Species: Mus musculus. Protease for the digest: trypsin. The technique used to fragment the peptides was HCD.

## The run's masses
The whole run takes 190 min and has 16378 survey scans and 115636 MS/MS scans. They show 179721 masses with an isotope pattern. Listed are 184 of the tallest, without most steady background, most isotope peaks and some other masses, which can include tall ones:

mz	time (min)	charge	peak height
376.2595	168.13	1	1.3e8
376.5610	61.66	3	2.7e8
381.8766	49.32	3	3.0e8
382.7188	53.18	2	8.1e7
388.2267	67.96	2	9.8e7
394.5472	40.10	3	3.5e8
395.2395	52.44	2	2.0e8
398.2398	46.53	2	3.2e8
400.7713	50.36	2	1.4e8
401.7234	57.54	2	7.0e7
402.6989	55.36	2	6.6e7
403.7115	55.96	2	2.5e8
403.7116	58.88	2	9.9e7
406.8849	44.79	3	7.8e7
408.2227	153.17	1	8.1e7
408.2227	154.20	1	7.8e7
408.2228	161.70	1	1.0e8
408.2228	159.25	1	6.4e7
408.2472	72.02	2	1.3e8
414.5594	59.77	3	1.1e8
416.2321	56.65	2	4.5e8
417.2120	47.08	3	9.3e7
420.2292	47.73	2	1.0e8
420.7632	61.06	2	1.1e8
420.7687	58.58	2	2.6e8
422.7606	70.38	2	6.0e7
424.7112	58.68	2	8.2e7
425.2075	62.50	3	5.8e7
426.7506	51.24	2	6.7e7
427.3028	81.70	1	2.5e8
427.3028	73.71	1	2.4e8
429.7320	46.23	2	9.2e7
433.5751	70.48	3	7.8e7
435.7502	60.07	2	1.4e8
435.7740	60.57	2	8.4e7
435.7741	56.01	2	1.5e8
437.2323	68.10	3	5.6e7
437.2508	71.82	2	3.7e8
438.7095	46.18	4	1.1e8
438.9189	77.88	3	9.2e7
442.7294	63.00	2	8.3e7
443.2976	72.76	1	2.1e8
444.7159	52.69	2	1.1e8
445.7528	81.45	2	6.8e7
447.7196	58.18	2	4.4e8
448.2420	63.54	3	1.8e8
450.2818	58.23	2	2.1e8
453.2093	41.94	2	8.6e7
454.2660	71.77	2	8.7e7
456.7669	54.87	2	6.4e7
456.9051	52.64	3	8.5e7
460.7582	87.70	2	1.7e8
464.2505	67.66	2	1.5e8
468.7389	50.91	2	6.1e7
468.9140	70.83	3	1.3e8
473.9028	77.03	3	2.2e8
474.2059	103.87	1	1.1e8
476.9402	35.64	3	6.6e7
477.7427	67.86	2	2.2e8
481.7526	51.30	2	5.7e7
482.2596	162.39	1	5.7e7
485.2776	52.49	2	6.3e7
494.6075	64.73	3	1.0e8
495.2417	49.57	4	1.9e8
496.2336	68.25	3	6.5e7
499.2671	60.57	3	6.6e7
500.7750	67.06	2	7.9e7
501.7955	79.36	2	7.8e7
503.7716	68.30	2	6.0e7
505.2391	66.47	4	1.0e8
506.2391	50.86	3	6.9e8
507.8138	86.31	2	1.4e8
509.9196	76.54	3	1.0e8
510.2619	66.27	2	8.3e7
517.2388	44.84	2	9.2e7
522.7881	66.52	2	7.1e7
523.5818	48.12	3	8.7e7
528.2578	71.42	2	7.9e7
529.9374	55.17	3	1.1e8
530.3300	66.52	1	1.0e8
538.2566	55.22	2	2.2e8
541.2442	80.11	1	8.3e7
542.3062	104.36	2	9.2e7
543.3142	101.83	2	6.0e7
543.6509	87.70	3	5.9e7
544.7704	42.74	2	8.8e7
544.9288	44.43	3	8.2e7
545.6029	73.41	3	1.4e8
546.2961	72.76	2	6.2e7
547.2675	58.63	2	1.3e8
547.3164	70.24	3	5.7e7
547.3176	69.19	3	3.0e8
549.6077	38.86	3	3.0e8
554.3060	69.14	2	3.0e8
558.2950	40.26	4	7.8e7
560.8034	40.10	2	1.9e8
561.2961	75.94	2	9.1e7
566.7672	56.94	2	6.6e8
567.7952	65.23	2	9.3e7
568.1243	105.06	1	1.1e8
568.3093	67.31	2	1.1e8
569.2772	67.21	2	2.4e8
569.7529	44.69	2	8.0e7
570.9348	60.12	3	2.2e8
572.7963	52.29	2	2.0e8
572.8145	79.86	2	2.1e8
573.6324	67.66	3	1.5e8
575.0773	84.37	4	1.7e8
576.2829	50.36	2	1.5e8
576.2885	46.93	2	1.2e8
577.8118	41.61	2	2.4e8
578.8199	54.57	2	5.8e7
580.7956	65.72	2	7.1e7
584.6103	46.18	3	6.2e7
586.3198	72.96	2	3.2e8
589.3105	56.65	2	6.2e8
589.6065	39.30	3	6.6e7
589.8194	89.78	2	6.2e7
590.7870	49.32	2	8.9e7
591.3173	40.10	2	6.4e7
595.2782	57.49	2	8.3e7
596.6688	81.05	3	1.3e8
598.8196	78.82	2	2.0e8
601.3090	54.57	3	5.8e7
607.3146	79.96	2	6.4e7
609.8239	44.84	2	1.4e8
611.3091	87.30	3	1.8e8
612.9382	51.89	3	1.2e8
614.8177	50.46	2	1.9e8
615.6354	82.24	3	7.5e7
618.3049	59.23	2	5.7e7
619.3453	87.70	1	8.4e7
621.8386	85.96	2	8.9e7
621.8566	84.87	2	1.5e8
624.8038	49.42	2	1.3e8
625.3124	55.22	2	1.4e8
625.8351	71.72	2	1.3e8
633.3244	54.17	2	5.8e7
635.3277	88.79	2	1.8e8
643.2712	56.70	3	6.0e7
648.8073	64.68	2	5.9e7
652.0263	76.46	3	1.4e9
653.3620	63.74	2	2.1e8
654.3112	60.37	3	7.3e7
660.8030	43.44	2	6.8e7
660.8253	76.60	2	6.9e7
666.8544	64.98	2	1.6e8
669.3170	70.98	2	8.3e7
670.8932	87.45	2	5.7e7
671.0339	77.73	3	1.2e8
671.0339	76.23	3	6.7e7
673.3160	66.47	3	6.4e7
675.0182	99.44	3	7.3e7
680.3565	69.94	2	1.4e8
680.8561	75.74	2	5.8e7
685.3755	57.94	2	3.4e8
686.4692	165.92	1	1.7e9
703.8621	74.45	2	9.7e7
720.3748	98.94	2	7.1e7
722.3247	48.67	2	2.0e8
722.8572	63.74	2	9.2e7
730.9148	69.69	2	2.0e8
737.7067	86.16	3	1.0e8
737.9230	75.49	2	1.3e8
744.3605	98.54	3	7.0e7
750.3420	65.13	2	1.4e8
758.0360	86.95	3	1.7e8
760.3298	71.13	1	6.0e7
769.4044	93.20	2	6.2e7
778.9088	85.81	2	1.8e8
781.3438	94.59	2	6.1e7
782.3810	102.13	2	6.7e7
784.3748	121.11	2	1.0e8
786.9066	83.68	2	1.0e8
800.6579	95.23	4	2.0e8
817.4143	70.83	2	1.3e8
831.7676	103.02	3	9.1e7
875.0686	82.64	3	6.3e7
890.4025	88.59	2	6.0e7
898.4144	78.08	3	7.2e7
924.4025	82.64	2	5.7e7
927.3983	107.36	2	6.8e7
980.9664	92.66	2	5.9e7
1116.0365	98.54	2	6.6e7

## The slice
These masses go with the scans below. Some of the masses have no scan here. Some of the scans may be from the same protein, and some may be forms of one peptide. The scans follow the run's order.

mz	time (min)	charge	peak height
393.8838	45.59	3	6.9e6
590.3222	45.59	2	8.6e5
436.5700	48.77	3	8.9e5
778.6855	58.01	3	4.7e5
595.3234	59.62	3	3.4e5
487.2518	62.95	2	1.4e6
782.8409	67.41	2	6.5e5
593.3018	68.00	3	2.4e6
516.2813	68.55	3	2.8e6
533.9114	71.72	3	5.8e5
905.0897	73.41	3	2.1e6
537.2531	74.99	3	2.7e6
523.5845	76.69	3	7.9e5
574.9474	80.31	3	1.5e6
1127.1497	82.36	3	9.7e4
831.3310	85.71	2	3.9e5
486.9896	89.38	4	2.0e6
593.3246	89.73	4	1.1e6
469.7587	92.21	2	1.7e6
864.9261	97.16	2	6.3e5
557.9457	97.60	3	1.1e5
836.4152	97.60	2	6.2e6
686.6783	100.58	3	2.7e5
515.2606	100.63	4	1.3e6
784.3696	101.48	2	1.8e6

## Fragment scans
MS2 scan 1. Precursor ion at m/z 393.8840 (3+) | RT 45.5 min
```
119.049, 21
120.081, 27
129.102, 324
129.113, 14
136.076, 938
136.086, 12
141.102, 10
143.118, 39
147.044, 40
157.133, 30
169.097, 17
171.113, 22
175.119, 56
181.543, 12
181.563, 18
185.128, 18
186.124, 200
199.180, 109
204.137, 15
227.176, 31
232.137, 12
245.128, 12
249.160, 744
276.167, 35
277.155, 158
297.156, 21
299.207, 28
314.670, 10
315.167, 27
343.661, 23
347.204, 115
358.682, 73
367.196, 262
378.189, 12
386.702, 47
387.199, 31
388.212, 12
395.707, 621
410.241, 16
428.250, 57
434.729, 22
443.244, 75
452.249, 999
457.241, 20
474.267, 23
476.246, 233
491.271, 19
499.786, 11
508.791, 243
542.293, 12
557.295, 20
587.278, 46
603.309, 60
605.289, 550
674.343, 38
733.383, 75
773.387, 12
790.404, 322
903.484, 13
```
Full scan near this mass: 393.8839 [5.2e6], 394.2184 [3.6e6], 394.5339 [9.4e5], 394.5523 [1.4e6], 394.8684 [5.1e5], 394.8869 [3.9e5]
Possible sequences: {"YLLGKEEATR": "very high, 99%"}
Fragment matches: 129.113 (imm(R)) | 136.076 (imm(Y)) | 143.118 (LG-CO internal) | 171.113 (LG internal) | 175.119 (y1) | 186.124 (GK internal) | 199.180 (LL-CO internal) | 227.176 (LL internal) | 249.160 (a2) | 276.167 (y2) | 277.155 (b2) | 297.156 (GKE-H2O internal) | 299.207 (LGK internal) | 315.167 (GKE internal) | 347.204 (y3) | 358.682 (y6-NH3 2+) | 367.196 (y6 2+) | 386.702 (y7-H2O 2+) | 388.212 (parent-NH3 3+) | 395.707 (y7 2+) | 428.250 (LGKE internal) | 443.244 (y8-H2O 2+) | 452.249 (y8 2+) | 476.246 (y4) | 499.786 (y9-H2O 2+) | 508.791 (y9 2+) | 587.278 (y5-H2O) | 605.289 (y5) | 733.383 (y6) | 790.404 (y7) | 903.484 (y8)

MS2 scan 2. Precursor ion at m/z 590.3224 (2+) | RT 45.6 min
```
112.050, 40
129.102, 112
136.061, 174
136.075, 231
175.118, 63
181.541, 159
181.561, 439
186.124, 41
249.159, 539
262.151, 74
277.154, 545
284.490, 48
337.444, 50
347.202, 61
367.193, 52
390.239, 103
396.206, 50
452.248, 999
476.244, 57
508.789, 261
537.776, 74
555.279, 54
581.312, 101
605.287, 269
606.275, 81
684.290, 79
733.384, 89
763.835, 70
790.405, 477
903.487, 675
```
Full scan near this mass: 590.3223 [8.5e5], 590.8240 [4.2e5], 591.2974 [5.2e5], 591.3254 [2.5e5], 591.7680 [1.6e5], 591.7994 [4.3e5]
Same neutral mass as scan 1, in a different charge state and at about the same time. The peaks in common include scan 1's y4, y5, y6, y6 2+, y7, y8, y8 2+ and y9 2+.
Possible sequences: {"YLLGKEEATR": "very high, 99%"}
Fragment matches: 136.075 (imm(Y)) | 175.118 (y1) | 186.124 (GK internal) | 249.159 (a2) | 277.154 (b2) | 347.202 (y3) | 367.193 (y6 2+) | 390.239 (b3) | 452.248 (y8 2+) | 476.244 (y4) | 508.789 (y9 2+) | 581.312 (parent-H2O 2+) | 605.287 (y5) | 733.384 (y6) | 790.405 (y7) | 903.487 (y8)

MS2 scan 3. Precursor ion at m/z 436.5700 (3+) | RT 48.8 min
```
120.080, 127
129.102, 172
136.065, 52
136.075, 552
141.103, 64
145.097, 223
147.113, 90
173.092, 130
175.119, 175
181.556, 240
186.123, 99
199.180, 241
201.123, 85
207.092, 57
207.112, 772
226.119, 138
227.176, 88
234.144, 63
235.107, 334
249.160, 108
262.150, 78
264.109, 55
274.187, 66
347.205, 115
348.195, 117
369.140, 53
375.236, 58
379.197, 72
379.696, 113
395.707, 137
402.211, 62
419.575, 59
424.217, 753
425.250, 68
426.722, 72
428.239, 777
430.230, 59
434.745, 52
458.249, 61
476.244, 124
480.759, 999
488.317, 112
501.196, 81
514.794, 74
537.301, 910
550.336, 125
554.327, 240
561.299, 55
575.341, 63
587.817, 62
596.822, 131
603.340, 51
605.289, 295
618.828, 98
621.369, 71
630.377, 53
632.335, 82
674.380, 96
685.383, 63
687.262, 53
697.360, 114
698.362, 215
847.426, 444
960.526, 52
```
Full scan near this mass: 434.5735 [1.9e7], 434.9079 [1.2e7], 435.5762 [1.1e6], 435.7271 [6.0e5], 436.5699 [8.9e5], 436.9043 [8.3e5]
Compared with scan 2, the neutral mass is about 128.06 Da heavier. Recurring here: that scan's y1, y3, y4 and y5.
Possible sequences: {"AYLLGK[+57.0215]EEATR": "moderate, 75%"}
Fragment matches: 136.075 (imm(Y)) | 145.097 (AT-CO internal) | 173.092 (AT internal) | 175.119 (y1) | 199.180 (LL-CO internal) | 207.112 (a2) | 227.176 (LL internal) | 235.107 (b2) | 347.205 (y3) | 348.195 (b3) | 395.707 (y6 2+) | 424.217 (y7 2+) | 476.244 (y4) | 480.759 (y8 2+) | 537.301 (y9 2+) | 605.289 (y5) | 618.828 (y10 2+) | 847.426 (y7)

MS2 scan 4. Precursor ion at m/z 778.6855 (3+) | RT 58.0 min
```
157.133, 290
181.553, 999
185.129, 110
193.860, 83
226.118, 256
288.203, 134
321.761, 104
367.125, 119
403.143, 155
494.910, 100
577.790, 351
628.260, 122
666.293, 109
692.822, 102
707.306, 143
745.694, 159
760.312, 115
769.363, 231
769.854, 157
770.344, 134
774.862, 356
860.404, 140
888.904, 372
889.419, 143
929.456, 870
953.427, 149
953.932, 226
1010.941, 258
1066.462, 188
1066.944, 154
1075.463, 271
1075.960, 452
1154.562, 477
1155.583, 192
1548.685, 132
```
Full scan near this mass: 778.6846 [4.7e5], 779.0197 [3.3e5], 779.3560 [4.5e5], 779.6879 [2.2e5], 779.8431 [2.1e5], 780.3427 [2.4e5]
Possible sequences: {"AIEDEGGNPDEIEVTSEC[+57.0215]NKK": "high, 90%"}
Fragment matches: 157.133 (a2) | 185.129 (b2) | 774.862 (y13 2+) | 888.904 (y16 2+) | 953.427 (y17 2+) | 953.932 (y17 2+ 13C) | 1010.941 (y18 2+) | 1066.462 (y19-H2O 2+) | 1066.944 (y19-NH3 2+) | 1075.463 (y19 2+) | 1075.960 (y19 2+ 13C)
Looks chimeric with: EASDPQPEDVDGGLK [z=2] - 403.143 (b4) | 628.260 (b6) | 929.456 (y9) | 1154.562 (y11)

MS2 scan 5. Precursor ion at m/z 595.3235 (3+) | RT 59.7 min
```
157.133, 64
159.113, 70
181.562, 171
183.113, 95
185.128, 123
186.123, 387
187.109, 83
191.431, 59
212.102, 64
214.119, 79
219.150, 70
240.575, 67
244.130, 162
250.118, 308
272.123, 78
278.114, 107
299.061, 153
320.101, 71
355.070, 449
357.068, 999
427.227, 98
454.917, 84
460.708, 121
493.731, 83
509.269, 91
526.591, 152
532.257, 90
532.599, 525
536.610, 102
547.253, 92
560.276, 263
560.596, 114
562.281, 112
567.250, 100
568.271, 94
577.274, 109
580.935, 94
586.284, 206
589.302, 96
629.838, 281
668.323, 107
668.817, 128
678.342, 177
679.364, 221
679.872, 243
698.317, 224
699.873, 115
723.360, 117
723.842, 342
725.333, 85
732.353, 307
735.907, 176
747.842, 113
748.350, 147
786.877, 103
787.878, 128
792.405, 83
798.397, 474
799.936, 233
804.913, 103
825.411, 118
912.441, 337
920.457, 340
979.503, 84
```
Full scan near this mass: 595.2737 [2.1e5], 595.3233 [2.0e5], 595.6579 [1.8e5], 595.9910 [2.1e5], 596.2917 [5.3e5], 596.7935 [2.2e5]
Possible sequences: {"ANQLVLQNQLKEEEK": "high, 90%"}
Fragment matches: 427.227 (b4) | 629.838 (y10 2+) | 679.364 (y11 2+) | 679.872 (y11 2+ 13C) | 735.907 (y12 2+) | 799.936 (y13 2+)

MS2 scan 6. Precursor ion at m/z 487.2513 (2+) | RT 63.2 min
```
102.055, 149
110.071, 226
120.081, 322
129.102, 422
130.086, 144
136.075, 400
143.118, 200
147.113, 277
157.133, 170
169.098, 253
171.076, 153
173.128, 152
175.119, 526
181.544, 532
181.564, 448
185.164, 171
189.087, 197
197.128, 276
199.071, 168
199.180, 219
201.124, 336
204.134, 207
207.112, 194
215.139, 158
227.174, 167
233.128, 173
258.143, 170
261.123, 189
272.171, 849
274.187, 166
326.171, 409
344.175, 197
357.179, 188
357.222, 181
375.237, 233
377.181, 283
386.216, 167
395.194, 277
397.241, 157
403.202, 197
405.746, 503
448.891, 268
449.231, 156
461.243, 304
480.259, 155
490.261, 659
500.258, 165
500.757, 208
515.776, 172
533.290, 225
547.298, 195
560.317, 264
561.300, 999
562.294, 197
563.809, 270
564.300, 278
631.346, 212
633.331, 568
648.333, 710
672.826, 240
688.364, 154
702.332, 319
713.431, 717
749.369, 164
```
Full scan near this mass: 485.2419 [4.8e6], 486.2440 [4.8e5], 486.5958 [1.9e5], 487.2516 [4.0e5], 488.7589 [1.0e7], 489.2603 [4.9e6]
Possible sequences: {"[-17.0265]-QITSADTVR": "very high, 99%"}
Fragment matches: 175.119 (y1) | 197.128 (a2) | 207.112 (b2-H2O) | 274.187 (y2) | 326.171 (b3) | 357.222 (y3-H2O) | 375.237 (y3) | 395.194 (b4-H2O) | 490.261 (y4) | 561.300 (y5) | 648.333 (y6) | 749.369 (y7)

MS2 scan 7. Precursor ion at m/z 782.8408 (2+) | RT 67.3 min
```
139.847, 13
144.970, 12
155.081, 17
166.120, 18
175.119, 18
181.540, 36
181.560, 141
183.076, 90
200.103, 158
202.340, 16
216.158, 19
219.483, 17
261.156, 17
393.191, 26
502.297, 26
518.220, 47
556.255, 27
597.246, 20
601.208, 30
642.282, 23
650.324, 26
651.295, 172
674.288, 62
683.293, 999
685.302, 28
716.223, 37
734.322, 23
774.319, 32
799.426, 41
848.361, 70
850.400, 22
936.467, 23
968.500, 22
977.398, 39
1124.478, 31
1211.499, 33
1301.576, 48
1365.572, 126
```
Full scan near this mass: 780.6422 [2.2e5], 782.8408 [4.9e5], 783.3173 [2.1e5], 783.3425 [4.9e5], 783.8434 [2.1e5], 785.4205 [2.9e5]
Possible sequences: {"AQPGSFEYEYAM[+15.9949]R": "very high, 99%"}
Fragment matches: 155.081 (PG internal) | 175.119 (y1) | 183.076 (b2-NH3) | 200.103 (b2) | 393.191 (y3) | 518.220 (PGSFE internal) | 556.255 (y4) | 597.246 (y9-H2O 2+) | 651.295 (y11-CH4SO 2+) | 674.288 (y11-H2O 2+) | 683.293 (y11 2+) | 685.302 (y5) | 774.319 (parent-NH3 2+) | 848.361 (y6) | 977.398 (y7) | 1124.478 (y8) | 1211.499 (y9) | 1301.576 (y11-CH4SO) | 1365.572 (y11)

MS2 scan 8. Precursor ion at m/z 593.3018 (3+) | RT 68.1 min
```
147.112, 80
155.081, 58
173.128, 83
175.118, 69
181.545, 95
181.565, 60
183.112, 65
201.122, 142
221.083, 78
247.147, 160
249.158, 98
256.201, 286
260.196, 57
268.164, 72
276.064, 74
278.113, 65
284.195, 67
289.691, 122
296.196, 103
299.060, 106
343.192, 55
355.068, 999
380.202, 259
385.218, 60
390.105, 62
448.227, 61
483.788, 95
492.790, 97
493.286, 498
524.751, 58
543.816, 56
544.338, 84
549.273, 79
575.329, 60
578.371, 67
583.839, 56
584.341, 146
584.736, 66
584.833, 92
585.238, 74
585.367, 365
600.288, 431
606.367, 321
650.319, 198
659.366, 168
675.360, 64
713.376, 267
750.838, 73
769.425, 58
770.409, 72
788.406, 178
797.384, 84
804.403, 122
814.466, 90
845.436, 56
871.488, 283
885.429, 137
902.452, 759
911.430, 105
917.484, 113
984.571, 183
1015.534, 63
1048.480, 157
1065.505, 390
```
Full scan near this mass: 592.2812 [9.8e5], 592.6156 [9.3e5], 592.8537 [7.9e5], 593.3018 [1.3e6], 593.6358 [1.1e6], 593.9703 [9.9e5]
Possible sequences: {"RGP[+15.9949]C[+57.0215]IIYNEDNGIIK": "moderate, 70%"}
Fragment matches: 147.112 (y1) | 260.196 (y2) | 284.195 (GII internal) | 524.751 (y9-NH3 2+) | 544.338 (y5) | 600.288 (b5) | 659.366 (y6) | 713.376 (b6) | 750.838 (b13-H2O 2+) | 770.409 (y7-H2O) | 788.406 (y7) | 885.429 (y8-NH3) | 902.452 (y8) | 1048.480 (y9-NH3) | 1065.505 (y9)

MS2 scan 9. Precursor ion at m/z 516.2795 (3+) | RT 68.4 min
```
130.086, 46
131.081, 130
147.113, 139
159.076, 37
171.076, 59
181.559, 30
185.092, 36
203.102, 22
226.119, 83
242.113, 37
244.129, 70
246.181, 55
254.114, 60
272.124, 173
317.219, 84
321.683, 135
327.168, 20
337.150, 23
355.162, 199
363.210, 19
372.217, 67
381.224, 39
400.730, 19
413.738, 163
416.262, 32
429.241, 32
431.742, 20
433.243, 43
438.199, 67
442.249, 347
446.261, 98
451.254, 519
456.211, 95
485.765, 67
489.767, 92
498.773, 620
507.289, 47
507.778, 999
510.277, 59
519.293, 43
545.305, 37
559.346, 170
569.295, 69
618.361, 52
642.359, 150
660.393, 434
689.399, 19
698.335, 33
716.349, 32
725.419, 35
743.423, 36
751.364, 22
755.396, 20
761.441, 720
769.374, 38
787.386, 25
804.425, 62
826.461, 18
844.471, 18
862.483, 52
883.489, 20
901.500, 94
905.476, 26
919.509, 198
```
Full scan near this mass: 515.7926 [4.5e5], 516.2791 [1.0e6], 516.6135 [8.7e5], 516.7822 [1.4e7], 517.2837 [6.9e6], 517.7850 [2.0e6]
Possible sequences: {"KGFSVVADTPELQR": "high, 85%"}
Fragment matches: 321.683 (y5 2+) | 416.262 (y3) | 510.277 (parent-H2O 3+) | 519.293 (b5) | 545.305 (y4) | 618.361 (b6) | 642.359 (y5) | 689.399 (b7) | 804.425 (b8) | 905.476 (b9)

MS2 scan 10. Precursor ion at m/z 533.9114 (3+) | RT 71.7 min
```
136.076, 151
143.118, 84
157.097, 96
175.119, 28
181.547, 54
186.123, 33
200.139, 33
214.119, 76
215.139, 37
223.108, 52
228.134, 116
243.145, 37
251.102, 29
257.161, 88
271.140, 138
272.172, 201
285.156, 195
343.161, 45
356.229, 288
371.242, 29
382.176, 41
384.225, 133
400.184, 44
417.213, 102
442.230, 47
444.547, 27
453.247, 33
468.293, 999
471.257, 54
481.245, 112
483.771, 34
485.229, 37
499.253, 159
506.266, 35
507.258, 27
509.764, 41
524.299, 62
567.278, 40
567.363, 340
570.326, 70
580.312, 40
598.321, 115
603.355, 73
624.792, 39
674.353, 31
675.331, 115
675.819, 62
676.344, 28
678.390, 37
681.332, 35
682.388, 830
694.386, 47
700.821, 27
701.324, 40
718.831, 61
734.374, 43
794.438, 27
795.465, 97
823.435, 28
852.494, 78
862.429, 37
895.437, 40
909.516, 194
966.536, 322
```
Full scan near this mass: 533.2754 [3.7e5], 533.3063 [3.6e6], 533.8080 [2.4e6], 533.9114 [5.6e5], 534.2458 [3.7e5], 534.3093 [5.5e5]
Possible sequences: {"YSTDDGVQFHAFGR": "high, 90%"}
Fragment matches: 136.076 (imm(Y)) | 175.119 (y1) | 223.108 (a2) | 251.102 (b2) | 509.764 (y9 2+) | 567.278 (y10 2+) | 624.792 (y11 2+) | 718.831 (y13 2+) | 734.374 (y6) | 862.429 (y7)

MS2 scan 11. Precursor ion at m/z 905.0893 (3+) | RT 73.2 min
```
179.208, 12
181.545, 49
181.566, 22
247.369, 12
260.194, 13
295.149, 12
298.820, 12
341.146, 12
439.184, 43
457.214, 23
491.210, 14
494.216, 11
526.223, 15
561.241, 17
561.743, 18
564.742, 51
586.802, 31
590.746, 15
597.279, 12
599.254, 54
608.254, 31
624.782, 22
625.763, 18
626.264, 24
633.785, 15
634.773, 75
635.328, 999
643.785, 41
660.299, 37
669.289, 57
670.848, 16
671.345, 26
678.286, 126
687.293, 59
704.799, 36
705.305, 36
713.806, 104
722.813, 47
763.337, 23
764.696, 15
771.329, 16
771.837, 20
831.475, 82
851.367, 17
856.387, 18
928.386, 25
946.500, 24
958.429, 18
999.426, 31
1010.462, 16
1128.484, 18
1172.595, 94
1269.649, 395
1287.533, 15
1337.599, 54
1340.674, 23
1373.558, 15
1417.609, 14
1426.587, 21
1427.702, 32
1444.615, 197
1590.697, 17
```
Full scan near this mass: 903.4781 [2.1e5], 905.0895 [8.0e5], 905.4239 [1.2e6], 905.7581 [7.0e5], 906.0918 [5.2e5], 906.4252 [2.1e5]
Possible sequences: {"AGDGRP[+15.9949]C[+57.0215]PTAESASAPPEDPNVNFLK": "very low, 20%", "AGDGRPC[+57.0215]P[+15.9949]TAESASAPPEDPNVNFLK": "very low, 20%"}
Fragment matches under the best match: 260.194 (y2) | 439.184 (PPED internal) | 457.214 (b5) | 491.210 (b10-H2O 2+) | 564.742 (b11 2+) | 586.802 (y10 2+) | 599.254 (b12-H2O 2+) | 608.254 (b12 2+) | 634.773 (b13-H2O 2+) | 635.328 (y11 2+) | 643.785 (b13 2+) | 670.848 (y12 2+) | 671.345 (y12 2+ 13C) | 678.286 (b14-H2O 2+) | 687.293 (b14 2+) | 713.806 (b15-H2O 2+) | 722.813 (b15 2+) | 771.329 (b16 2+) | 771.837 (b16 2+ 13C) | 831.475 (y7) | 928.386 (b9) | 946.500 (y8) | 999.426 (b10) | 1128.484 (b11) | 1172.595 (y10) | 1269.649 (y11) | 1340.674 (y12) | 1373.558 (b14) | 1426.587 (b15-H2O) | 1427.702 (y13) | 1444.615 (b15)

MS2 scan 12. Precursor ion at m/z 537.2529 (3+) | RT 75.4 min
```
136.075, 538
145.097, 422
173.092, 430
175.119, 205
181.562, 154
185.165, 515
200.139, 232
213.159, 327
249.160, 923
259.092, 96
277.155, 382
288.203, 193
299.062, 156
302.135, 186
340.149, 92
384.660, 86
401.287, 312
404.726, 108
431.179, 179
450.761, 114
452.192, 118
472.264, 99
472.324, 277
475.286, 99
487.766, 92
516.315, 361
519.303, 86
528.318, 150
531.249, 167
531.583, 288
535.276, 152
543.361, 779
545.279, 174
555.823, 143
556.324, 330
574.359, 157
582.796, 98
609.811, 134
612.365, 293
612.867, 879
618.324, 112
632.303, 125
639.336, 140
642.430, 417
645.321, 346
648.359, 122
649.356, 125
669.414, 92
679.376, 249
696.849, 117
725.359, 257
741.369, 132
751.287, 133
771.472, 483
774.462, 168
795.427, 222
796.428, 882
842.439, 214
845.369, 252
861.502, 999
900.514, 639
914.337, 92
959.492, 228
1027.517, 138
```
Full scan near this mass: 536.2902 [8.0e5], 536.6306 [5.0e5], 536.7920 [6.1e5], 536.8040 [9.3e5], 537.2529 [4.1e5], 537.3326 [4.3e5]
Possible sequences: {"C[+57.0215]GDIHGQYYDLLR": "very high, 99%"}
Fragment matches: 136.075 (imm(Y)) | 175.119 (y1) | 288.203 (y2) | 384.660 (b7 2+) | 401.287 (y3) | 516.315 (y4) | 531.249 (parent-H2O 3+) | 531.583 (parent-H2O 3+ 13C) | 582.796 (y9 2+) | 639.336 (y10 2+) | 679.376 (y5) | 696.849 (y11 2+) | 725.359 (y12 2+) | 751.287 (b7-NH3) | 842.439 (y6) | 914.337 (b8-NH3) | 1027.517 (y8)

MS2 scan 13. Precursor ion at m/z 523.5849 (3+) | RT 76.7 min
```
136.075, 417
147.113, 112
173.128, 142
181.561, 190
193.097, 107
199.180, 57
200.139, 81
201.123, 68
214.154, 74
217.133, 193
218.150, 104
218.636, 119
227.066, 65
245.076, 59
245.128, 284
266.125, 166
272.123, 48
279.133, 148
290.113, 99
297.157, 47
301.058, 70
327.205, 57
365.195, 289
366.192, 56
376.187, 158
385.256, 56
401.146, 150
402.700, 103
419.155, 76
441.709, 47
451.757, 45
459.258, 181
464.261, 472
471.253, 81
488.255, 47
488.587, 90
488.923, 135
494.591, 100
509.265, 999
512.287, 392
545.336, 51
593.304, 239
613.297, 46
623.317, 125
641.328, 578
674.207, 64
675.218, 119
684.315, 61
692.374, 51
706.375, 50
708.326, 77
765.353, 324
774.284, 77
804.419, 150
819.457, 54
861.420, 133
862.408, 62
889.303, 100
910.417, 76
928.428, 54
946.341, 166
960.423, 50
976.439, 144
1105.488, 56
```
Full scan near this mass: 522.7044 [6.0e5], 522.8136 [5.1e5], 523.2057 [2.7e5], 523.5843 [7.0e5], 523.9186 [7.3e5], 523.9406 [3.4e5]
Possible sequences: {"HQVVEDGYEFFAK": "very high, 99%"}
Fragment matches: 136.075 (imm(Y)) | 147.113 (y1) | 200.139 (y2-H2O) | 201.123 (y2-NH3) | 218.150 (y2) | 227.066 (ED-H2O internal) | 245.076 (ED internal) | 266.125 (b2) | 297.157 (b5 2+) | 327.205 (QVV internal) | 365.195 (b3) | 402.700 (y6 2+) | 464.261 (b4) | 512.287 (y4) | 593.304 (b5) | 623.317 (y5-H2O) | 641.328 (y5) | 708.326 (b6) | 765.353 (b7) | 861.420 (y7) | 910.417 (b8-H2O) | 928.428 (b8) | 976.439 (y8) | 1105.488 (y9)

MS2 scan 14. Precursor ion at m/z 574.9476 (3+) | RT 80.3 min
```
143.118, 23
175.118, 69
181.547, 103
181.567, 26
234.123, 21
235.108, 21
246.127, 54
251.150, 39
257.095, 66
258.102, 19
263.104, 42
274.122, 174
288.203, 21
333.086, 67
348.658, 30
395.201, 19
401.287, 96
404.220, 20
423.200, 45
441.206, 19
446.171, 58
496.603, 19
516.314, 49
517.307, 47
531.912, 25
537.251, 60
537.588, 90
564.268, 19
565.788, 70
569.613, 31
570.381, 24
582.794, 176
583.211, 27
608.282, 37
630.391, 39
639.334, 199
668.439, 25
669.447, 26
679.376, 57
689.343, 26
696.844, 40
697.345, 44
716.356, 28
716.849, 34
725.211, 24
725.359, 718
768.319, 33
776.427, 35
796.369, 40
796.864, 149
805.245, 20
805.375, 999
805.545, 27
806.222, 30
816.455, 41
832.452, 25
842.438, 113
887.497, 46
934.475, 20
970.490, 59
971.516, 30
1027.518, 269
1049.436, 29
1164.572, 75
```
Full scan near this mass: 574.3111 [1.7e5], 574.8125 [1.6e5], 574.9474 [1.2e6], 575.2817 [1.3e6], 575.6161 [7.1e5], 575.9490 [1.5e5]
Against scan 12, the neutral mass is about 113.08 Da heavier. Recurring here: scan 12's y4, y5, y6, y8, y9 2+, y10 2+, y11 2+ and y12 2+.
Possible sequences: {"IC[+57.0215]GDIHGQYYDLLR": "very high, 99%"}
Fragment matches: 175.118 (y1) | 246.127 (a2) | 251.150 (IH internal) | 274.122 (b2) | 288.203 (y2) | 333.086 (C[+57.0215]GD internal) | 348.658 (b6 2+) | 401.287 (y3) | 423.200 (GDIH internal) | 446.171 (b4) | 516.314 (y4) | 537.251 (y13 3+) | 537.588 (y13 3+ 13C) | 582.794 (y9 2+) | 639.334 (y10 2+) | 679.376 (y5) | 696.844 (y11 2+) | 697.345 (y11 2+ 13C) | 716.356 (y12-H2O 2+) | 716.849 (y12-NH3 2+) | 725.359 (y12 2+) | 796.369 (y13-H2O 2+) | 796.864 (y13-NH3 2+) | 805.375 (y13 2+) | 842.438 (y6) | 970.490 (y7) | 1027.518 (y8) | 1164.572 (y9)
Looks chimeric with: FDAGELITQR [z=2] - 263.104 (b2) | 517.307 (y4) | 630.391 (y5) | 816.455 (y7) | 887.497 (y8)

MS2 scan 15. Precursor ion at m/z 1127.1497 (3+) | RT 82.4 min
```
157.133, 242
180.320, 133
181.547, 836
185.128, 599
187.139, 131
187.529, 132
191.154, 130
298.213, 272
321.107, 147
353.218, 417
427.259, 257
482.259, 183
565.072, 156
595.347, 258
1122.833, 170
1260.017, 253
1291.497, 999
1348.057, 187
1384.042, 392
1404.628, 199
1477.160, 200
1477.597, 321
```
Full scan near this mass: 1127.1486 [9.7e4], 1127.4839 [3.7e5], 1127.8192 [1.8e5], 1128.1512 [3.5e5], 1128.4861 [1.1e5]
Possible sequences: {"IALESVGQPEEQM[+15.9949]ESGNC[+57.0215]SGGDDDWTHLSSK": "low, 60%"}
Fragment matches: 157.133 (a2) | 185.128 (b2) | 298.213 (b3) | 427.259 (b4) | 595.347 (b6-H2O) | 1291.497 (y23 2+) | 1384.042 (y25 2+) | 1404.628 (y13)

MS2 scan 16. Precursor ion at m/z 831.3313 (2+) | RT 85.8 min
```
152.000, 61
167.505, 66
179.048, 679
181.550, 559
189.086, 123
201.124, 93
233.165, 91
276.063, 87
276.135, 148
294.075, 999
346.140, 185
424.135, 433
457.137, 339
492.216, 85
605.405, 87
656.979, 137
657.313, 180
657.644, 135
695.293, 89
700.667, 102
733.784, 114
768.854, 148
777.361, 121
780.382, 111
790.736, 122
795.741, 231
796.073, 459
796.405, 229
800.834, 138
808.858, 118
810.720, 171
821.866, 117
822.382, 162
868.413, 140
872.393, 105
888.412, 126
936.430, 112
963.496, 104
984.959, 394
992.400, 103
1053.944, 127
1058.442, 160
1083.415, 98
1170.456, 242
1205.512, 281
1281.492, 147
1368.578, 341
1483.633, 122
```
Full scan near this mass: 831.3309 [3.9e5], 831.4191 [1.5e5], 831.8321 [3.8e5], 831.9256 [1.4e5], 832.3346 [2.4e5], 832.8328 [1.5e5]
Possible sequences: {"DTFQSGAHVDFYDC[+57.0215]": "high, 90%"}
Fragment matches: 179.048 (y1) | 189.086 (a2) | 276.063 (y2-H2O) | 276.135 (FQ internal) | 294.075 (y2) | 346.140 (b3-H2O) | 457.137 (y3) | 492.216 (b4) | 733.784 (b13-NH3 2+) | 1058.442 (b10) | 1083.415 (y9) | 1170.456 (y10) | 1205.512 (b11) | 1281.492 (y11-NH3) | 1368.578 (b12) | 1483.633 (b13)

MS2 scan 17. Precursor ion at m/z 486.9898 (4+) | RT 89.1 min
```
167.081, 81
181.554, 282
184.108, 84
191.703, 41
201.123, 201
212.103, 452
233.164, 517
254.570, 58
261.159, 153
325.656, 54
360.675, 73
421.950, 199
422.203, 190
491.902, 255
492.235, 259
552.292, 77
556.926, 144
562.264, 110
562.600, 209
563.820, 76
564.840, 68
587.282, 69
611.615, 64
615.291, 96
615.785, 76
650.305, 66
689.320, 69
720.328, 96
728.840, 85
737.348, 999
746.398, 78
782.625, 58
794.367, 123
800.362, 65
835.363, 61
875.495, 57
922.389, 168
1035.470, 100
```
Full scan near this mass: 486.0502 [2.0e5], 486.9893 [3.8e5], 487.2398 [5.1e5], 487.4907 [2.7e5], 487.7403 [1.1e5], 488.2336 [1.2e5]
Possible sequences: {"IFPNPFGHLSDSFSHSR": "very high, 99%"}
Fragment matches: 184.108 (PN-CO internal) | 201.123 (LS internal) | 212.103 (PN internal) | 233.164 (a2) | 261.159 (b2) | 360.675 (y6 2+) | 421.950 (y15 4+) | 422.203 (y15 4+ 13C) | 491.902 (y13 3+) | 492.235 (y13 3+ 13C) | 552.292 (b5-NH3) | 562.264 (y15 3+) | 562.600 (y15 3+ 13C) | 615.291 (y11 2+) | 650.305 (PNPFGH internal) | 728.840 (y13-NH3 2+) | 737.348 (y13 2+) | 794.367 (y14 2+) | 835.363 (y7) | 922.389 (y8) | 1035.470 (y9)

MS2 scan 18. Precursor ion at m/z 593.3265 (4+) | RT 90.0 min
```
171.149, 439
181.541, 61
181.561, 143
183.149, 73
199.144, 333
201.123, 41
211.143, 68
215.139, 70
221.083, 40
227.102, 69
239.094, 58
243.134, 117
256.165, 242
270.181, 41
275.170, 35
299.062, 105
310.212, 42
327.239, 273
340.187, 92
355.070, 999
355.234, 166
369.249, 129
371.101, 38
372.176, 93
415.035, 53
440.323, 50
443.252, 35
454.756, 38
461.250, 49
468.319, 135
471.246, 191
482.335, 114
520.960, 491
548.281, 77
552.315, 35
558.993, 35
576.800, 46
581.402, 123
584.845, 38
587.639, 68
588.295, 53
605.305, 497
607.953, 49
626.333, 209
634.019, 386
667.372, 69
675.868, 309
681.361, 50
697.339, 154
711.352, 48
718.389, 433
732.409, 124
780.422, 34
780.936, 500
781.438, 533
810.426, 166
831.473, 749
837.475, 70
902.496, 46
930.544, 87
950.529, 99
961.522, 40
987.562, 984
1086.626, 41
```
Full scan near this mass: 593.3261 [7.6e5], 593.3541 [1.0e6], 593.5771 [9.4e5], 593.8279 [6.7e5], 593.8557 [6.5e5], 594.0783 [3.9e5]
Possible sequences: {"IEEVPELPLVVEDKVEGYK[+57.0215]K": "moderate, 65%"}
Fragment matches: 215.139 (a2) | 243.134 (b2) | 310.212 (PLV internal) | 340.187 (PEL internal) | 372.176 (b3) | 443.252 (a4) | 471.246 (b4) | 520.960 (y13 3+) | 552.315 (y4) | 576.800 (y9 2+) | 626.333 (y10 2+) | 634.019 (y16 3+) | 675.868 (y11 2+) | 681.361 (y5) | 697.339 (b6) | 732.409 (y12 2+) | 780.422 (y6) | 780.936 (y13 2+) | 781.438 (y13 2+ 13C) | 810.426 (b7) | 837.475 (y14 2+) | 950.529 (y16 2+)

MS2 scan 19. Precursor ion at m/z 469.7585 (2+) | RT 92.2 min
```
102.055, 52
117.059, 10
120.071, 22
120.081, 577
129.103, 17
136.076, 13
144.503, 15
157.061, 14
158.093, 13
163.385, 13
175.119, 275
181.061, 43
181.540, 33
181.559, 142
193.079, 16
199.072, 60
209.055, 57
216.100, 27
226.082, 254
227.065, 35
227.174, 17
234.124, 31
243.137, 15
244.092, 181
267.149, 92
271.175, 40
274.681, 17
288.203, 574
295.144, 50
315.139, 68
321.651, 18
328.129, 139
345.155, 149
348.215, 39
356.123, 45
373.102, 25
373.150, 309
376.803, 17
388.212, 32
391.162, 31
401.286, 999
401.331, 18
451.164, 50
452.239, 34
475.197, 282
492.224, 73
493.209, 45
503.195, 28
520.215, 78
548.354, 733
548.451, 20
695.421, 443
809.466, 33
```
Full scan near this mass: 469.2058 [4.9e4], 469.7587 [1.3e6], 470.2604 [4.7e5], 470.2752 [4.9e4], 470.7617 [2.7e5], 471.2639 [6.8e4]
Possible sequences: {"ENFFILR": "low, 50%", "ENFFLLR": "low, 50%"}
Fragment matches under the best match: 102.055 (a1) | 120.081 (imm(F)) | 158.093 (y1-NH3) | 175.119 (y1) | 216.100 (a2) | 226.082 (b2-H2O) | 227.065 (b2-NH3) | 227.174 (IL internal) | 244.092 (b2) | 267.149 (FF-CO internal) | 271.175 (y2-NH3) | 274.681 (y4 2+) | 288.203 (y2) | 295.144 (FF internal) | 348.215 (y5 2+) | 373.150 (b3-H2O) | 391.162 (b3) | 401.286 (y3) | 520.215 (b4-H2O) | 548.354 (y4) | 695.421 (y5) | 809.466 (y6)

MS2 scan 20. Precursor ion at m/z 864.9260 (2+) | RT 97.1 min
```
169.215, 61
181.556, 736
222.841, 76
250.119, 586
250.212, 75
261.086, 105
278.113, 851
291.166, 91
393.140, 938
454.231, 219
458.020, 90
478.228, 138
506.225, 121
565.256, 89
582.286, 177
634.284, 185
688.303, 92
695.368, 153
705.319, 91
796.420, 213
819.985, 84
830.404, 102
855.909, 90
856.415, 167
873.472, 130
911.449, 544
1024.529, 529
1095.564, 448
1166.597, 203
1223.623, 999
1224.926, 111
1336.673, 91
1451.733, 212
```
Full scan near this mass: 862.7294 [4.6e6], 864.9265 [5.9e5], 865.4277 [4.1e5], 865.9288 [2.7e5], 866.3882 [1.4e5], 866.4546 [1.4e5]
Possible sequences: unknown

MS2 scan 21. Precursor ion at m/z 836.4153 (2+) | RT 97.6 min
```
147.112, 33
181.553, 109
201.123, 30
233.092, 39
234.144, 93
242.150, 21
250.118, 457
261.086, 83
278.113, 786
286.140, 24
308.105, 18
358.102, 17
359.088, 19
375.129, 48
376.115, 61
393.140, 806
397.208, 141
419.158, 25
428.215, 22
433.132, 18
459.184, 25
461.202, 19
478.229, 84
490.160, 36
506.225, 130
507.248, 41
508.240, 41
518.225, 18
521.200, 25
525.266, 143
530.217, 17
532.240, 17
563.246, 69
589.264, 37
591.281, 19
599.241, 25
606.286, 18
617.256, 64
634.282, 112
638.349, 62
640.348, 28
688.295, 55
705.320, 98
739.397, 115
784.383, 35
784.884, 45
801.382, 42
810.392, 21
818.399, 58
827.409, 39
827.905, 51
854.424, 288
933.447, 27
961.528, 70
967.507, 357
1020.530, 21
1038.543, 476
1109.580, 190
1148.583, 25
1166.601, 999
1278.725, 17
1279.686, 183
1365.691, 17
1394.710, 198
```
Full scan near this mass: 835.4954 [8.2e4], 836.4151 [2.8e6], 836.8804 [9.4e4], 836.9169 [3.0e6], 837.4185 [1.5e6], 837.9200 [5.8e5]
Possible sequences: {"NYDIGAALDTIQYSK": "very high, 99%"}
Fragment matches: 147.112 (y1) | 234.144 (y2) | 242.150 (IQ internal) | 250.118 (a2) | 261.086 (b2-NH3) | 278.113 (b2) | 286.140 (DIG internal) | 375.129 (b3-H2O) | 376.115 (b3-NH3) | 393.140 (b3) | 397.208 (y3) | 478.229 (a4) | 506.225 (b4) | 508.240 (y4-NH3) | 525.266 (y4) | 563.246 (b5) | 606.286 (a6) | 617.256 (b6-NH3) | 634.282 (b6) | 638.349 (y5) | 640.348 (y12 2+) | 688.295 (b7-NH3) | 705.320 (b7) | 739.397 (y6) | 801.382 (b8-NH3) | 818.399 (b8) | 827.409 (parent-H2O 2+) | 827.905 (parent-NH3 2+) | 854.424 (y7) | 967.507 (y8) | 1020.530 (y9-H2O) | 1038.543 (y9) | 1109.580 (y10) | 1148.583 (y11-H2O) | 1166.601 (y11) | 1279.686 (y12) | 1394.710 (y13)

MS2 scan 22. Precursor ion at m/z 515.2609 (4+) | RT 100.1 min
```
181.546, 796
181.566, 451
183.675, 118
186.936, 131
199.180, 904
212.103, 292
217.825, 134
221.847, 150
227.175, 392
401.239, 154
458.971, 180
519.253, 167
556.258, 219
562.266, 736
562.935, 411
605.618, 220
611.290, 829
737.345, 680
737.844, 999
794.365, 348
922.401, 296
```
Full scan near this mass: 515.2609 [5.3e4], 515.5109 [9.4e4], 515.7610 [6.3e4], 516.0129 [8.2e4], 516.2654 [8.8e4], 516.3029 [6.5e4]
Against scan 17, this peptide measures about 113.08 Da heavier. The peaks in common include that scan's y8, y13 2+, y14 2+ and y15 3+.
Possible sequences: {"LIFPNPFGHLSDSFSHSR": "high, 90%"}
Fragment matches: 199.180 (a2) | 212.103 (PN internal) | 227.175 (b2) | 562.266 (y15 3+) | 611.290 (y16 3+) | 737.345 (y13 2+) | 737.844 (y13 2+ 13C) | 794.365 (y14 2+) | 922.401 (y8)

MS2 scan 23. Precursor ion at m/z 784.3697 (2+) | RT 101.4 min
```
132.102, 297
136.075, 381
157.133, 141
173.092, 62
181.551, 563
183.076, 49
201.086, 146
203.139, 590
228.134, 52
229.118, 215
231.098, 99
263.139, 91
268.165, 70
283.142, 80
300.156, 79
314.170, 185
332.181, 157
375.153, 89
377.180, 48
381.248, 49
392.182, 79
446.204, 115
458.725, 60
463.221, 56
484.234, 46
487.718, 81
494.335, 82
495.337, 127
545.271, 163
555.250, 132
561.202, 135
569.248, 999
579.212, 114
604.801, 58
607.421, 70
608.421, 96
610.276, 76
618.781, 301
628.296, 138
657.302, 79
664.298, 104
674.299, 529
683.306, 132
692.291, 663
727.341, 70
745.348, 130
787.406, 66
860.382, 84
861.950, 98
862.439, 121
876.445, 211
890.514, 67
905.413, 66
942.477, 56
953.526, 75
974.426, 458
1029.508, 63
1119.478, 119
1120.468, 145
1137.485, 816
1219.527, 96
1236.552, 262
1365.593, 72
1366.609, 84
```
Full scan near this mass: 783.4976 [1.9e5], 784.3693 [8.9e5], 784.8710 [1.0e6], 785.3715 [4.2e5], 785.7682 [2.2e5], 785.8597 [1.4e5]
Possible sequences: {"TGDTGM[+15.9949]LPANYVEAI": "very high, 99%"}
Fragment matches: 132.102 (y1) | 136.075 (imm(Y)) | 173.092 (EA-CO internal) | 183.076 (EA-H2O internal) | 201.086 (EA internal) | 203.139 (y2) | 229.118 (VE internal) | 263.139 (YV internal) | 283.142 (PAN internal) | 300.156 (VEA internal) | 314.170 (y3-H2O) | 332.181 (y3) | 375.153 (b4) | 377.180 (NYV internal) | 392.182 (YVE internal) | 446.204 (PANY internal) | 463.221 (YVEA internal) | 545.271 (PANYV internal) | 561.202 (b6-H2O) | 579.212 (b6) | 628.296 (b7-CH4SO) | 664.298 (a7) | 692.291 (b7) | 860.382 (b9) | 876.445 (y8) | 974.426 (b10) | 1119.478 (b11-H2O) | 1120.468 (b11-NH3) | 1137.485 (b11) | 1219.527 (b12-NH3) | 1236.552 (b12) | 1365.593 (b13)

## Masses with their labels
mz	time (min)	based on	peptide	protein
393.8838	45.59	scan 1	YLLGKEEATR	Sqstm1
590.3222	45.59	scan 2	YLLGKEEATR	Sqstm1
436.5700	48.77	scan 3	AYLLGK[+57.0215]EEATR (uncertain)	Sqstm1, if the peptide is right
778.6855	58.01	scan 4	AIEDEGGNPDEIEVTSEC[+57.0215]NKK	Safb
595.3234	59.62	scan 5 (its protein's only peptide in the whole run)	ANQLVLQNQLKEEEK	Brap (rests on one peptide)
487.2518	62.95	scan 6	[-17.0265]-QITSADTVR	Eml2
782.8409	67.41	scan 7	AQPGSFEYEYAM[+15.9949]R	Nono
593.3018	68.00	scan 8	RGP[+15.9949]C[+57.0215]IIYNEDNGIIK (uncertain)	Rpl4, if the peptide is right
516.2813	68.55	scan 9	KGFSVVADTPELQR	Lasp1
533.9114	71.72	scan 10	YSTDDGVQFHAFGR	Eftud2
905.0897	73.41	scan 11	AGDGRP[+15.9949]C[+57.0215]PTAESASAPPEDPNVNFLK (only a guess)	Sqstm1, if the peptide is right
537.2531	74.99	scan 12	C[+57.0215]GDIHGQYYDLLR	Ppp1ca (or a close relative)
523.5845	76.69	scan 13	HQVVEDGYEFFAK	Ppp1ca (or a close relative)
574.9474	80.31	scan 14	IC[+57.0215]GDIHGQYYDLLR	Ppp1ca (or a close relative)
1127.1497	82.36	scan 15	IALESVGQPEEQM[+15.9949]ESGNC[+57.0215]SGGDDDWTHLSSK (uncertain)	Sqstm1, if the peptide is right
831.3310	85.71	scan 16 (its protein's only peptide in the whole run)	DTFQSGAHVDFYDC[+57.0215]	Spr (rests on one peptide)
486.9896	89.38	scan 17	IFPNPFGHLSDSFSHSR	Sqstm1
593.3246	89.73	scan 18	IEEVPELPLVVEDKVEGYK[+57.0215]K (uncertain)	Rpl4, if the peptide is right
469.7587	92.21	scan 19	ENFFILR (I or L uncertain)	Ppp1ca (or a close relative)
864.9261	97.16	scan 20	no label	-
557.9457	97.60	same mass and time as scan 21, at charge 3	NYDIGAALDTIQYSK	Sqstm1
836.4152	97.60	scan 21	NYDIGAALDTIQYSK	Sqstm1
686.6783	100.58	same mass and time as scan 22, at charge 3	LIFPNPFGHLSDSFSHSR	Sqstm1
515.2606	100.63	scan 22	LIFPNPFGHLSDSFSHSR	Sqstm1
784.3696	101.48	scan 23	TGDTGM[+15.9949]LPANYVEAI	Lasp1

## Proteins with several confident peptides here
- Scans 1, 2, 17, 21 and 22: 4 peptides of Sequestosome-1 (Sqstm1, Q64337). These scans cover residues 9-18, 166-183 and 423-437 of its 442 residues. Scans 3, 11 and 15 may belong here too.
- Scans 9 and 23: 2 peptides of LIM and SH3 domain protein 1 (Lasp1, Q61792). These scans cover residues 96-109 and 249-263 of its 263 residues.
- Scans 12, 13, 14 and 19: 4 peptides of Serine/threonine-protein phosphatase PP1-alpha catalytic subunit (Ppp1ca, P62137). These scans cover residues 61-74, 116-122 and 248-260 of its 330 residues. Each could also come from a close relative.